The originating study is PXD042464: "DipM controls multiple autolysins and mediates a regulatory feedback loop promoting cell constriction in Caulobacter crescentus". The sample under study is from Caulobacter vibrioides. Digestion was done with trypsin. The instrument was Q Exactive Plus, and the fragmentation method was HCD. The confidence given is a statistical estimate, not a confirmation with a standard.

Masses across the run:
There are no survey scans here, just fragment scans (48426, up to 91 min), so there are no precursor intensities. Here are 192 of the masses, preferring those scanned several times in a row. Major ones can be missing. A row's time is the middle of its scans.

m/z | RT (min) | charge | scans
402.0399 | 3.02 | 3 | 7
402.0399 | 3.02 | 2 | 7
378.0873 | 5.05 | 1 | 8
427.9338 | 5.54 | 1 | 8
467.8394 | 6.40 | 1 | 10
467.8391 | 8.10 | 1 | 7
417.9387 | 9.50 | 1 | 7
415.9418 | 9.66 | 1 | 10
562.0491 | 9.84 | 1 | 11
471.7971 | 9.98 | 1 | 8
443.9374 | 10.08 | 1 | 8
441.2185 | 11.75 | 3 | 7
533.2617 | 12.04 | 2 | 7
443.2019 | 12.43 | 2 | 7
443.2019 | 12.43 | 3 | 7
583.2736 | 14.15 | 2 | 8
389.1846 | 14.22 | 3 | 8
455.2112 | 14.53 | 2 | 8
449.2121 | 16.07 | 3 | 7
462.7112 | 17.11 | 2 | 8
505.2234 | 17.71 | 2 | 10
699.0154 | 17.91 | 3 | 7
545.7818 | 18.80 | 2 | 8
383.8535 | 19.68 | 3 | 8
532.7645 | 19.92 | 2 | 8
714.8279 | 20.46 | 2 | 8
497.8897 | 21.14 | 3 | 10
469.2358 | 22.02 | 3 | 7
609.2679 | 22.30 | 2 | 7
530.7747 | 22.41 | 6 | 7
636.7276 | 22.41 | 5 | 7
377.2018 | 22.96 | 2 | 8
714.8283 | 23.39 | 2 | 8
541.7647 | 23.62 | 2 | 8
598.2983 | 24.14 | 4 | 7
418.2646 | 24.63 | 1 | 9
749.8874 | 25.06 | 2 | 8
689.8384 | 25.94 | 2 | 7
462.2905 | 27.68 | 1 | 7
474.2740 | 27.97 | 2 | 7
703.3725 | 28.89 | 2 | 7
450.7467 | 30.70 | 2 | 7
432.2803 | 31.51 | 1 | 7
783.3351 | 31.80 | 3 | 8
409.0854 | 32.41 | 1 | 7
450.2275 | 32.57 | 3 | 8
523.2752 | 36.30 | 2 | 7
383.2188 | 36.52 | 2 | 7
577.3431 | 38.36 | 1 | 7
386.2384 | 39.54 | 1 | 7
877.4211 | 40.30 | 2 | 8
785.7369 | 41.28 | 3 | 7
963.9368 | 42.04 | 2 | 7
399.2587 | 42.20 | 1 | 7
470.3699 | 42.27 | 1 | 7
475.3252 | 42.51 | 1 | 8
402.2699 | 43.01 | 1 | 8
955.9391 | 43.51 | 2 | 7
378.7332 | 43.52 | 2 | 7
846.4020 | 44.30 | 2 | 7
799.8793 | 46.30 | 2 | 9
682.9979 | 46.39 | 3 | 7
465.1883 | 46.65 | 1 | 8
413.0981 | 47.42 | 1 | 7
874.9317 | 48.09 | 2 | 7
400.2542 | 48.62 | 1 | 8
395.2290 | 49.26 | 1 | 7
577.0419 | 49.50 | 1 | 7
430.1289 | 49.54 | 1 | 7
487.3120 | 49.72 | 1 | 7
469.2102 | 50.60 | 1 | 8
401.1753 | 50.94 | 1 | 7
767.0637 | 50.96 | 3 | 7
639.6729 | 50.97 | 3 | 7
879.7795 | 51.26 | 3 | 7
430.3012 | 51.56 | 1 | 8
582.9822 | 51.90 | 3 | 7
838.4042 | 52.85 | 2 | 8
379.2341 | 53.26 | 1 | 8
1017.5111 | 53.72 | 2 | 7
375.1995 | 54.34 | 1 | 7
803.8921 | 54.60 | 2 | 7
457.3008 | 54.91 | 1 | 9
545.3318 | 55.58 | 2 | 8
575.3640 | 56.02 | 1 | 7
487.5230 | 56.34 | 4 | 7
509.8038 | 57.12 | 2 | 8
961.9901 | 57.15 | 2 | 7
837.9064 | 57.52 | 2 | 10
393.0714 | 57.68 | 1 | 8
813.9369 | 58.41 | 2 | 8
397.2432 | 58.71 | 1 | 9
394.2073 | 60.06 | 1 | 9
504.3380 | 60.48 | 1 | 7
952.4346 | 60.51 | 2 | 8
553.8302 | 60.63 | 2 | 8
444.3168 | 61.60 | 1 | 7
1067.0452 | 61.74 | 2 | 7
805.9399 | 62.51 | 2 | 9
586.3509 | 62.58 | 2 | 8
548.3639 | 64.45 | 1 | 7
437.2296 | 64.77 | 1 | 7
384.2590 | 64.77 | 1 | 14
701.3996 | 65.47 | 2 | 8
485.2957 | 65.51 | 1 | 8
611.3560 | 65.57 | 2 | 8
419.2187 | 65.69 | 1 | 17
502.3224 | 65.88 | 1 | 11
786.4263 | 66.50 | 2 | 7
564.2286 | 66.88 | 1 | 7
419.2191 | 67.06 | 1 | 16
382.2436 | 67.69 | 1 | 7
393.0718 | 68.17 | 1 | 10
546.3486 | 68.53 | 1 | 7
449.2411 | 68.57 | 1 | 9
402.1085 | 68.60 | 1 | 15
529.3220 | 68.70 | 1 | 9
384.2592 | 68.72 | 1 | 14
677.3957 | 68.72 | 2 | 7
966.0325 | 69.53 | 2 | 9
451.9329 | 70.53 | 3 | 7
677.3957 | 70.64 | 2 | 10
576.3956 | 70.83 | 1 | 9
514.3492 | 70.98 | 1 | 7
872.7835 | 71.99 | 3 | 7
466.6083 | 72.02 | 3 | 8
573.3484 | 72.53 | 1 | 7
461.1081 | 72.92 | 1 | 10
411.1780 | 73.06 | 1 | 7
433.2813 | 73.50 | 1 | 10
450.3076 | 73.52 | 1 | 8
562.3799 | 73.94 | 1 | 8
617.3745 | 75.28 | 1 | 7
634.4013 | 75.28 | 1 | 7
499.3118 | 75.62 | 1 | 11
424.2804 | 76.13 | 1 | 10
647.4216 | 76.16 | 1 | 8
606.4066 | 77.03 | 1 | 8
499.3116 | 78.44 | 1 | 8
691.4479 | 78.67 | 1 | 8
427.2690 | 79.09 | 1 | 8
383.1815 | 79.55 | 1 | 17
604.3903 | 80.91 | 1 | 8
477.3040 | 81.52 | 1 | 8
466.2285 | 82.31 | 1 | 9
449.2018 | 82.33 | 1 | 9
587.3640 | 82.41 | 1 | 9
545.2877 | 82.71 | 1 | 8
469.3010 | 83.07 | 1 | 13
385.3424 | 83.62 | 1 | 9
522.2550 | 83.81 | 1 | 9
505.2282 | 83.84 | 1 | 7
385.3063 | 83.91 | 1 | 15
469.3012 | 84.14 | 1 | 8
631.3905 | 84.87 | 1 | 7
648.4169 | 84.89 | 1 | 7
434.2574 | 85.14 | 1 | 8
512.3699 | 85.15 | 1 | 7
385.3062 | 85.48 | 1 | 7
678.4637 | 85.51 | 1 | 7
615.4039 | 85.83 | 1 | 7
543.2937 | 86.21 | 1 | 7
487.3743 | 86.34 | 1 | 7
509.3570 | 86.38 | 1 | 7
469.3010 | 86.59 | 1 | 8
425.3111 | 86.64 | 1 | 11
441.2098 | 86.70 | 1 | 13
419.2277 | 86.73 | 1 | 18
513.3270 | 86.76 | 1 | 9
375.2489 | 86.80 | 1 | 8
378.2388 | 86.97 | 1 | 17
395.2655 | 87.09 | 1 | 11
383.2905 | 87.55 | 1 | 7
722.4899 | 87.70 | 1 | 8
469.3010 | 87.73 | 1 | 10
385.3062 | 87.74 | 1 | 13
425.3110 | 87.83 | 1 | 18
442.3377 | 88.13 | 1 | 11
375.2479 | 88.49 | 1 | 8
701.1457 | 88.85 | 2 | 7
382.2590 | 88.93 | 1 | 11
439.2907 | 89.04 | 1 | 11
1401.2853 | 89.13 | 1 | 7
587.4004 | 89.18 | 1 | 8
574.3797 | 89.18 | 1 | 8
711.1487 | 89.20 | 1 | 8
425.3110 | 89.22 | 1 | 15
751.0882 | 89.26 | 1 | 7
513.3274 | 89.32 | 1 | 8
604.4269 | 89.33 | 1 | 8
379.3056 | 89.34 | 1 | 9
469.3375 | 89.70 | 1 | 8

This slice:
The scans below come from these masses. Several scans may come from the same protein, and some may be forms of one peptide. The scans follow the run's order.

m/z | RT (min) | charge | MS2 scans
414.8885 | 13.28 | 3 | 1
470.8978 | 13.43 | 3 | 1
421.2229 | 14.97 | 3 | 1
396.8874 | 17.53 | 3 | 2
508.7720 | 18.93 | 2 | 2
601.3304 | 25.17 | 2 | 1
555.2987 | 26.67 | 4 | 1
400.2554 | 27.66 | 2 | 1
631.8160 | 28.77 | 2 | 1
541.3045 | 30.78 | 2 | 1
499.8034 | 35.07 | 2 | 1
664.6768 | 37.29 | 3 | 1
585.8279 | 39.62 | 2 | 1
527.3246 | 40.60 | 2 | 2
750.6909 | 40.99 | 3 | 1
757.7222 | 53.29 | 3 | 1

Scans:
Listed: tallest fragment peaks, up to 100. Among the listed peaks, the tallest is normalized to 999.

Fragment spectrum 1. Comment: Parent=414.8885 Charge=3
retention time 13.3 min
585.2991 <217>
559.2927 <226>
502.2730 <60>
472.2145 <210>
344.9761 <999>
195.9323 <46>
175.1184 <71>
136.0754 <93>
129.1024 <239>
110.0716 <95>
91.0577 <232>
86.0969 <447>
Peak identities: {"86.0969": "immonium L/I", "559.2927": "y5", "585.2991": "b5", "472.2145": "b4", "175.1184": "y1", "502.2730": "y4"}
Peptide candidates:
  ARDEIVGNNVR - almost certain, 99%
Protein: Protein RecA (recA, B8H3I7)

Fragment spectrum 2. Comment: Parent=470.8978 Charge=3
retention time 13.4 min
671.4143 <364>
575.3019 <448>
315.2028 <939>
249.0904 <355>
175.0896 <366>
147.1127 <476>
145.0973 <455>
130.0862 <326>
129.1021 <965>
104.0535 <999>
Peak identities: {"104.0535": "immonium M", "129.1021": "y1-H2O", "315.2028": "y3", "147.1127": "y1", "175.0896": "a2", "671.4143": "y6", "249.0904": "int(TM[Oxidation])", "130.0862": "y1-NH3"}
Peptide candidates:
  MATM[Oxidation]TGMVEKPAK - less likely, 35%
  MATMTGM[Oxidation]VEKPAK - less likely, 35%
  M[Oxidation]ATMTGMVEKPAK - less likely, 20%
Protein: UTP--glucose-1-phosphate uridylyltransferase (CCNA_03752, A0A0H3CCD6)

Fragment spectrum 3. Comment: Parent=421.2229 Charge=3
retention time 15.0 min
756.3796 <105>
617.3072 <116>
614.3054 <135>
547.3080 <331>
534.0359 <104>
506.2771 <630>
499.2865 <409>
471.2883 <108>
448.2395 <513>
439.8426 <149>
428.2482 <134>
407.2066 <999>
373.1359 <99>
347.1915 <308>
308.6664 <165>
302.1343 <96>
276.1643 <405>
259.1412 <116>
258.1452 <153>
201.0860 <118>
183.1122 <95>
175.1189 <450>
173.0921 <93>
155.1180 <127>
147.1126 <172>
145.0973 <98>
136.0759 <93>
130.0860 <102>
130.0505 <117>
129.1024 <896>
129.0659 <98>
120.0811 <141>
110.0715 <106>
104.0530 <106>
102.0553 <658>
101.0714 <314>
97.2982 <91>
Peak identities: {"407.2066": "y3", "102.0553": "immonium E", "506.2771": "y4", "175.1189": "y1", "499.2865": "b5", "276.1643": "y2", "101.0714": "immonium Q", "308.6664": "y5-H2O^2", "428.2482": "b4", "201.0860": "int(EA)", "617.3072": "y5-NH3", "259.1412": "y2-NH3", "471.2883": "a5", "104.0530": "immonium M", "756.3796": "b7", "173.0921": "int(EA-CO)"}
Peptide candidates:
  KVEAAEQVMTR - almost certain, 99%
Protein: ABC transporter ATP-binding protein (CCNA_01769, A0A0H3C913)

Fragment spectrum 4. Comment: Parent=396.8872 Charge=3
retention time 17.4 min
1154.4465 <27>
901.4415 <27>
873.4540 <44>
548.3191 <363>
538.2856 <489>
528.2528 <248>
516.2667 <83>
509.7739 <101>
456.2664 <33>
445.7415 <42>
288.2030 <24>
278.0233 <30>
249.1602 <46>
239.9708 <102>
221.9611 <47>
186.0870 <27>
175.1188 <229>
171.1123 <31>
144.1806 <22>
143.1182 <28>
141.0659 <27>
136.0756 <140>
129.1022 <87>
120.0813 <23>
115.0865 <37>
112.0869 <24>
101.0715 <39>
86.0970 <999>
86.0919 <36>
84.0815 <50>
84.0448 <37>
Peak identities: {"86.0970": "immonium L/I", "538.2856": "y9^2", "548.3191": "y4", "175.1188": "y1", "136.0756": "immonium Y", "509.7739": "y8^2", "873.4540": "y7-NH3", "445.7415": "y7^2", "101.0715": "immonium Q", "84.0448": "immonium Q-NH3", "171.1123": "b2", "143.1182": "a2", "186.0870": "int(GQ)", "901.4415": "b8", "288.2030": "y2", "112.0869": "immonium R-NH3"}
Peptide candidates:
  LGQARDPYLR - almost certain, 99%
Protein: phosphoenolpyruvate--protein phosphotransferase (ptsP, A0A0H3C823)

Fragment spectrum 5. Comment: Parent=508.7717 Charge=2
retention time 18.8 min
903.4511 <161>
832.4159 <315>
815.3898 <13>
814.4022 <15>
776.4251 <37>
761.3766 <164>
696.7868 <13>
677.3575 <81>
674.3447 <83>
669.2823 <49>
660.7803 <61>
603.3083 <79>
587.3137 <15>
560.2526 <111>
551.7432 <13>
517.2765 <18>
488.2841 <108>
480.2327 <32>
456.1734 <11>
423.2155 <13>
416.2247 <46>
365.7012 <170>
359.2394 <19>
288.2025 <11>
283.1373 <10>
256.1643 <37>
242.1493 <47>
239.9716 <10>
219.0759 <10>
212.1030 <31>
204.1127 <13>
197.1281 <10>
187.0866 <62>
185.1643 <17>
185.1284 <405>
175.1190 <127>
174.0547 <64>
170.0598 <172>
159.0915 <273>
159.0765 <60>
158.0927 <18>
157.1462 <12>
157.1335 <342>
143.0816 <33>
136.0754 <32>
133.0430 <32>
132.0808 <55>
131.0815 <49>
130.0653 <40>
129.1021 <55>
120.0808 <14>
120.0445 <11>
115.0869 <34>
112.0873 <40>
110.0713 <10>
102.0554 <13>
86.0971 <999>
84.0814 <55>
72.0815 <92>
Peak identities: {"86.0971": "immonium L/I", "185.1284": "b2", "157.1335": "a2", "832.4159": "y8", "761.3766": "y7", "903.4511": "y9", "175.1190": "y1", "488.2841": "y4", "674.3447": "y6", "603.3083": "y5", "159.0765": "int(AS)", "131.0815": "int(AS-CO)", "112.0873": "immonium R-NH3", "256.1643": "b3", "115.0869": "int(AA-CO)", "143.0816": "int(AA)", "359.2394": "y3", "158.0927": "y1-NH3", "814.4022": "y8-H2O", "102.0554": "immonium E", "815.3898": "y8-NH3", "288.2025": "y2"}
Peptide candidates:
  IAASADEALR - almost certain, 99%
Protein: Uncharacterized protein (CCNA_02774, A0A0H3C9Y6)

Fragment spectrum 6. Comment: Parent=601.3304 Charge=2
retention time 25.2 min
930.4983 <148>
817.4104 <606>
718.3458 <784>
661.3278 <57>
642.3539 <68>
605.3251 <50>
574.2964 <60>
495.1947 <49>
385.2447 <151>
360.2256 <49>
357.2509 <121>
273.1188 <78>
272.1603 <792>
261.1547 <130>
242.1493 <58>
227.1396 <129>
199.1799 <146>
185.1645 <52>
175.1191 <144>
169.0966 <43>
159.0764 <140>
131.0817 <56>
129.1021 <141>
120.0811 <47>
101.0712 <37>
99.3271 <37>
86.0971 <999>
Peak identities: {"86.0971": "immonium L/I", "272.1603": "b3", "718.3458": "y8", "817.4104": "y9", "385.2447": "b4", "930.4983": "y10", "175.1191": "y1", "159.0764": "b2", "357.2509": "a4", "574.2964": "y6", "661.3278": "y7", "131.0817": "a2"}
Peptide candidates:
  TGLIVGSGGPSTR - almost certain, 99%
Protein: 3-oxoacyl-[acyl-carrier-protein] synthase 1 (CCNA_03835, A0A0H3CCM3)

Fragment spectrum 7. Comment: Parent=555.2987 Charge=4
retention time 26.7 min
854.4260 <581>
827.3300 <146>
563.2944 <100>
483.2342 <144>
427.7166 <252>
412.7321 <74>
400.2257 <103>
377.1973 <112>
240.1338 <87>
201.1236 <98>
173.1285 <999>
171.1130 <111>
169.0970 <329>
Peak identities: {"173.1285": "a2", "854.4260": "y8", "169.0970": "int(PA)", "427.7166": "y8^2", "483.2342": "y9-NH3^2", "400.2257": "y4", "563.2944": "y5", "201.1236": "b2", "240.1338": "int(PAA)"}
Peptide candidates:
  TVPAAGGVGKDVIAQPGHYGAPR - about even, 60%
  another sequence or form - about even, 40%
Protein: TolB protein (CCNA_00115, A0A0H3C2S9), if the peptide is right

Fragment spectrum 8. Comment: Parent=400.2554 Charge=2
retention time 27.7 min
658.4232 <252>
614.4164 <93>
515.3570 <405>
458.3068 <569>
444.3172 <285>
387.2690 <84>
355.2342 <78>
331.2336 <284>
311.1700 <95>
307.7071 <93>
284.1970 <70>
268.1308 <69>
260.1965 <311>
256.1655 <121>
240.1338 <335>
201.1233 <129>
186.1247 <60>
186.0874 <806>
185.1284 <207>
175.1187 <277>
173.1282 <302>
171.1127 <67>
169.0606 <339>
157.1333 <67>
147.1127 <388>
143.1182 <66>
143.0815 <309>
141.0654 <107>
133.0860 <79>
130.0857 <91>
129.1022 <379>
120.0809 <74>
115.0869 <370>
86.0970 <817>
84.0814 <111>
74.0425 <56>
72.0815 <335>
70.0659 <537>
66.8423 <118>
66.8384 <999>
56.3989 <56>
Peak identities: {"86.0970": "immonium L/I", "186.0874": "b2", "515.3570": "y5", "147.1127": "y1", "129.1022": "y1-H2O", "169.0606": "b2-NH3", "72.0815": "immonium V", "260.1965": "y2", "444.3172": "y4", "331.2336": "y3", "185.1284": "int(AL)", "256.1655": "int(ALA)", "84.0814": "immonium K-NH3", "130.0857": "y1-NH3", "355.2342": "int(VALA)", "284.1970": "int(VAL)", "268.1308": "b3-NH3", "157.1333": "int(AL-CO)", "171.1127": "int(VA)", "143.1182": "int(VA-CO)"}
Peptide candidates:
  ANVALALK - almost certain, 99%
Protein: UTP--glucose-1-phosphate uridylyltransferase (CCNA_03752, A0A0H3CCD6)

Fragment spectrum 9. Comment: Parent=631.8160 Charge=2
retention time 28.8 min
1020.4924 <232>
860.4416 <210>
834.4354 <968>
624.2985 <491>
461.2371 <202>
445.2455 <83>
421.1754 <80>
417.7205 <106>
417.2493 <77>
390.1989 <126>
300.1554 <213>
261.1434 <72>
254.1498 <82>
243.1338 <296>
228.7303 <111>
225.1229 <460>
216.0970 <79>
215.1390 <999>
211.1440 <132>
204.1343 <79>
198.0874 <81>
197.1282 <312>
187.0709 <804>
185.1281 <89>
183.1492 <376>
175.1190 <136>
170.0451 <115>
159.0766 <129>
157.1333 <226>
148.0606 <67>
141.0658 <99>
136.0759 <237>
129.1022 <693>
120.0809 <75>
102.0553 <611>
Peak identities: {"215.1390": "a2", "834.4354": "y8", "187.0709": "int(GE)", "129.1022": "y1-H2O", "102.0553": "a1", "624.2985": "y6", "225.1229": "b2-H2O", "183.1492": "int(PI-CO)", "243.1338": "b2", "136.0759": "immonium Y", "1020.4924": "y10", "300.1554": "b3", "461.2371": "y5", "211.1440": "int(PI)", "159.0766": "int(GE-CO)", "390.1989": "y4", "417.7205": "y8^2", "445.2455": "int(PIYA)", "204.1343": "y2"}
Peptide candidates:
  ELGEPIYAADGK - almost certain, 99%
Protein: TolB protein (CCNA_00115, A0A0H3C2S9)

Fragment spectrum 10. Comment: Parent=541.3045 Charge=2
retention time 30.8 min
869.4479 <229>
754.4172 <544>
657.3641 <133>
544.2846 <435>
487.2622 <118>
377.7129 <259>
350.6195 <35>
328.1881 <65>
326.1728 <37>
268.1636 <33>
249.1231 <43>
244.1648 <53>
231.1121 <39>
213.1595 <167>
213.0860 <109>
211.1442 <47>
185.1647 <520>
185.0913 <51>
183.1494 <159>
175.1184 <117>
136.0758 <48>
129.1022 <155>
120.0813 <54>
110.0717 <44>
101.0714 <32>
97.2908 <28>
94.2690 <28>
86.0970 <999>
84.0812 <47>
Peak identities: {"86.0970": "immonium L/I", "754.4172": "y8", "185.1647": "a2", "544.2846": "y6", "377.7129": "y8^2", "869.4479": "y9", "213.1595": "b2", "183.1494": "int(PL-CO)", "657.3641": "y7", "487.2622": "y5", "175.1184": "y1", "213.0860": "int(DP)", "328.1881": "b3", "185.0913": "int(PS)", "211.1442": "int(PL)", "326.1728": "int(DPL)", "268.1636": "int(PLG)"}
Peptide candidates:
  IVDPLGGAPSR - almost certain, 99%
Protein: Cytochrome c oxidase assembly protein CtaG (ctaG, A0A0H3CBS6)

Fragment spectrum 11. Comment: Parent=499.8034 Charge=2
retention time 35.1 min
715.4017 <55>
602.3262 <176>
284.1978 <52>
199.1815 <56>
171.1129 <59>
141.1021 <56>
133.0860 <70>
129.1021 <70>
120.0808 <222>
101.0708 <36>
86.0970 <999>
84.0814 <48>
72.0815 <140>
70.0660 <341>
Peak identities: {"86.0970": "immonium L/I", "602.3262": "y7", "72.0815": "immonium V", "129.1021": "y1-H2O", "171.1129": "b2", "715.4017": "y8", "284.1978": "b3", "84.0814": "immonium K-NH3"}
Peptide candidates:
  IGLLGVNGAGK - highly likely, 90%
Protein: ABC transporter ATP-binding protein (CCNA_01769, A0A0H3C913)

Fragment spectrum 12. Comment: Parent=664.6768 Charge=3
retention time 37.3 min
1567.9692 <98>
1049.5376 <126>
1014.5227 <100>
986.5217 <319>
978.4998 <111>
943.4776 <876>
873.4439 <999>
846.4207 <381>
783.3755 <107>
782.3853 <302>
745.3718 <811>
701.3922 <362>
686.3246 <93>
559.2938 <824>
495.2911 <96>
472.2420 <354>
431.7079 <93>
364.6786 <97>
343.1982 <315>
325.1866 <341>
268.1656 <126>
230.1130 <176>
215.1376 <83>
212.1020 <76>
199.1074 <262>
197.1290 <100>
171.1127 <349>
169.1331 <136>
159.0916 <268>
Peak identities: {"943.4776": "y8", "559.2938": "y5", "745.3718": "y6", "846.4207": "y7", "472.2420": "y8^2", "171.1127": "int(VA)", "782.3853": "b7", "159.0916": "immonium W", "199.1074": "int(PT)", "169.1331": "int(PV-CO)", "268.1656": "int(APV)", "1049.5376": "b10", "978.4998": "b9", "1014.5227": "y9", "197.1290": "int(PV)", "364.6786": "y6-NH3^2", "431.7079": "b8-NH3^2"}
Peptide candidates:
  FKANSYAPVAPTWGVNNR - highly likely, 90%
Protein: Glutamine synthetase (glnA3, A0A0H3CCN7)
Apparently also in the isolation window: GATLIGDGPSALTR (2+), giving b3 230.1130, b4 343.1982, y7 701.3922, y9 873.4439, y10 986.5217

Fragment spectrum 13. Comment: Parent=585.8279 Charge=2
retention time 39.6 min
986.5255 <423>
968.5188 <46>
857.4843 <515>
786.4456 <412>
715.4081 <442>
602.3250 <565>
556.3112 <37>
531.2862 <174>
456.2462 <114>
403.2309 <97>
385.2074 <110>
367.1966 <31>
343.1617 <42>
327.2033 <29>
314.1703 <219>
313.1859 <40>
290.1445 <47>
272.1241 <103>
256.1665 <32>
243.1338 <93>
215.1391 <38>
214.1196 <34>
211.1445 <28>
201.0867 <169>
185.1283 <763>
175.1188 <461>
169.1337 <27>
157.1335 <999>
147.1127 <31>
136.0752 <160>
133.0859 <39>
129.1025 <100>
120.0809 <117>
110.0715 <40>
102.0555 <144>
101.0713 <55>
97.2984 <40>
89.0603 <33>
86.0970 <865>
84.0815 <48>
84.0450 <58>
Peak identities: {"157.1335": "a2", "86.0970": "immonium L/I", "185.1283": "b2", "602.3250": "y5", "857.4843": "y8", "175.1188": "y1", "715.4081": "y6", "986.5255": "y9", "786.4456": "y7", "314.1703": "b3", "531.2862": "y4", "201.0867": "int(EA)", "102.0555": "immonium E", "456.2462": "b5", "385.2074": "b4", "272.1241": "int(EAA)", "403.2309": "y3", "243.1338": "int(LE)", "84.0450": "immonium E-H2O", "101.0713": "immonium Q", "290.1445": "y2", "968.5188": "y9-H2O", "313.1859": "int(LAQ)", "215.1391": "int(LE-CO)", "256.1665": "int(AAL)", "367.1966": "b4-H2O", "327.2033": "int(AALA)"}
Peptide candidates:
  ALEAALAQIDR - almost certain, 99%
Protein: Protein RecA (recA, B8H3I7)

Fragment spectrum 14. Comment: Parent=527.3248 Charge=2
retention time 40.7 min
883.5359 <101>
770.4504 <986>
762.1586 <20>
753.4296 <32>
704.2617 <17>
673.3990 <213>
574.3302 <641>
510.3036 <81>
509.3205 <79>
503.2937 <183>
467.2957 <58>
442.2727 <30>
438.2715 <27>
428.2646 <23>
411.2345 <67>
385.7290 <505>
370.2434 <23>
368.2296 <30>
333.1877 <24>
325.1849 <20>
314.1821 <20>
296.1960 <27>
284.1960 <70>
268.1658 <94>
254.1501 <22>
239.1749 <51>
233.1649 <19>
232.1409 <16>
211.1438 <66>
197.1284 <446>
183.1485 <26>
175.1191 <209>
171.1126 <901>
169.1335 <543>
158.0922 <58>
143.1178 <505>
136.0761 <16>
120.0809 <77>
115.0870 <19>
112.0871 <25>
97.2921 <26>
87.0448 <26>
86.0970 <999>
Peak identities: {"86.0970": "immonium L/I", "770.4504": "y8", "171.1126": "b2", "574.3302": "y6", "169.1335": "int(PV-CO)", "143.1178": "a2", "385.7290": "y8^2", "197.1284": "int(PV)", "673.3990": "y7", "175.1191": "y1", "503.2937": "y5", "883.5359": "y9", "268.1658": "int(PVA)", "284.1960": "b3", "211.1438": "int(LP)", "158.0922": "y1-NH3", "753.4296": "y8-NH3", "442.2727": "y9^2", "438.2715": "int(PVAGL)", "183.1485": "int(LP-CO)", "112.0871": "immonium R-NH3", "333.1877": "y3", "428.2646": "y4-H2O", "325.1849": "int(PVAG)"}
Peptide candidates:
  AVLPVAGLGTR - almost certain, 99%
Protein: UTP--glucose-1-phosphate uridylyltransferase (CCNA_03752, A0A0H3CCD6)

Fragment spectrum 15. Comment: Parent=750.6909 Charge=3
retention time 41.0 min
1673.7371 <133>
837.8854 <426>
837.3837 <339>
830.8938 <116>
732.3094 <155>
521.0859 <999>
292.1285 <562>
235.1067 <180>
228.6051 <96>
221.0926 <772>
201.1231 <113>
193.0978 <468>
Peak identities: {"221.0926": "b2", "292.1285": "b3", "193.0978": "a2", "837.8854": "y15^2 iso1", "837.3837": "y15^2", "235.1067": "int(YA)", "732.3094": "y13^2", "1673.7371": "y15", "201.1231": "y2-NH3"}
Peptide candidates:
  GYALTAPLTEDGHIDEGEYAK - about even, 60%
  another sequence or form - about even, 40%
Protein: Uncharacterized protein (CCNA_01520, A0A0H3C9L7), if the peptide is right

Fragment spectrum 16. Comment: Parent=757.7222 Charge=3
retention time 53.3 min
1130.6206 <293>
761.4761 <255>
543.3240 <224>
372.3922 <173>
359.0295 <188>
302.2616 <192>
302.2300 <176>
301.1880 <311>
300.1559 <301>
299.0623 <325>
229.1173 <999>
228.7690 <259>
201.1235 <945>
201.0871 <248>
Peak identities: {"229.1173": "b2", "201.1235": "a2", "301.1880": "y3", "300.1559": "b3", "1130.6206": "y10", "201.0871": "int(AE)", "543.3240": "y5"}
Peptide candidates:
  DLAELEGQLGDPDLYVKNPGK - highly likely, 90%
Protein: ABC transporter ATP-binding protein (CCNA_01769, A0A0H3C913)

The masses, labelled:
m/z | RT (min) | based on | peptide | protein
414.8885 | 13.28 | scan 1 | ARDEIVGNNVR | recA
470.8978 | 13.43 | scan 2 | MATM[Oxidation]TGMVEKPAK (site uncertain) | UTP--glucose-1-phosphate uridylyltransferase (A0A0H3CCD6)
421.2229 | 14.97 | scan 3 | KVEAAEQVMTR | ABC transporter ATP-binding protein (A0A0H3C913)
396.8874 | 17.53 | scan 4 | LGQARDPYLR | ptsP
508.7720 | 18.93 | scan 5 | IAASADEALR | Uncharacterized protein (A0A0H3C9Y6)
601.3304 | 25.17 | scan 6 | TGLIVGSGGPSTR | 3-oxoacyl-[acyl-carrier-protein] synthase 1 (A0A0H3CCM3)
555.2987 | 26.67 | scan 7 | TVPAAGGVGKDVIAQPGHYGAPR (uncertain) | TolB protein (A0A0H3C2S9), if the peptide is right
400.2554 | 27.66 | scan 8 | ANVALALK | UTP--glucose-1-phosphate uridylyltransferase (A0A0H3CCD6)
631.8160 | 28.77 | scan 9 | ELGEPIYAADGK | TolB protein (A0A0H3C2S9)
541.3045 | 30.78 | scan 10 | IVDPLGGAPSR | ctaG
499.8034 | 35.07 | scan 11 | IGLLGVNGAGK | ABC transporter ATP-binding protein (A0A0H3C913)
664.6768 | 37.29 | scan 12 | FKANSYAPVAPTWGVNNR | glnA3
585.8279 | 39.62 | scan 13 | ALEAALAQIDR | recA
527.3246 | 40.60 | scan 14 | AVLPVAGLGTR | UTP--glucose-1-phosphate uridylyltransferase (A0A0H3CCD6)
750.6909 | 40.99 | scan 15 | GYALTAPLTEDGHIDEGEYAK (uncertain) | Uncharacterized protein (A0A0H3C9L7), if the peptide is right
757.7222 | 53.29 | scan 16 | DLAELEGQLGDPDLYVKNPGK | ABC transporter ATP-binding protein (A0A0H3C913)

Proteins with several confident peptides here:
- Scans 1 and 13: 2 peptides of Protein RecA (recA, B8H3I7). These scans cover residues 20-30 and 244-254 of its 356 residues.
- Scans 2, 8 and 14: 3 peptides of UTP--glucose-1-phosphate uridylyltransferase (CCNA_03752, A0A0H3CCD6). These scans cover residues 14-24, 191-203 and 273-280 of its 298 residues.
- Scans 3, 11 and 16: 3 peptides of ABC transporter ATP-binding protein (CCNA_01769, A0A0H3C913). These scans cover residues 339-349, 553-563 and 567-587 of its 621 residues.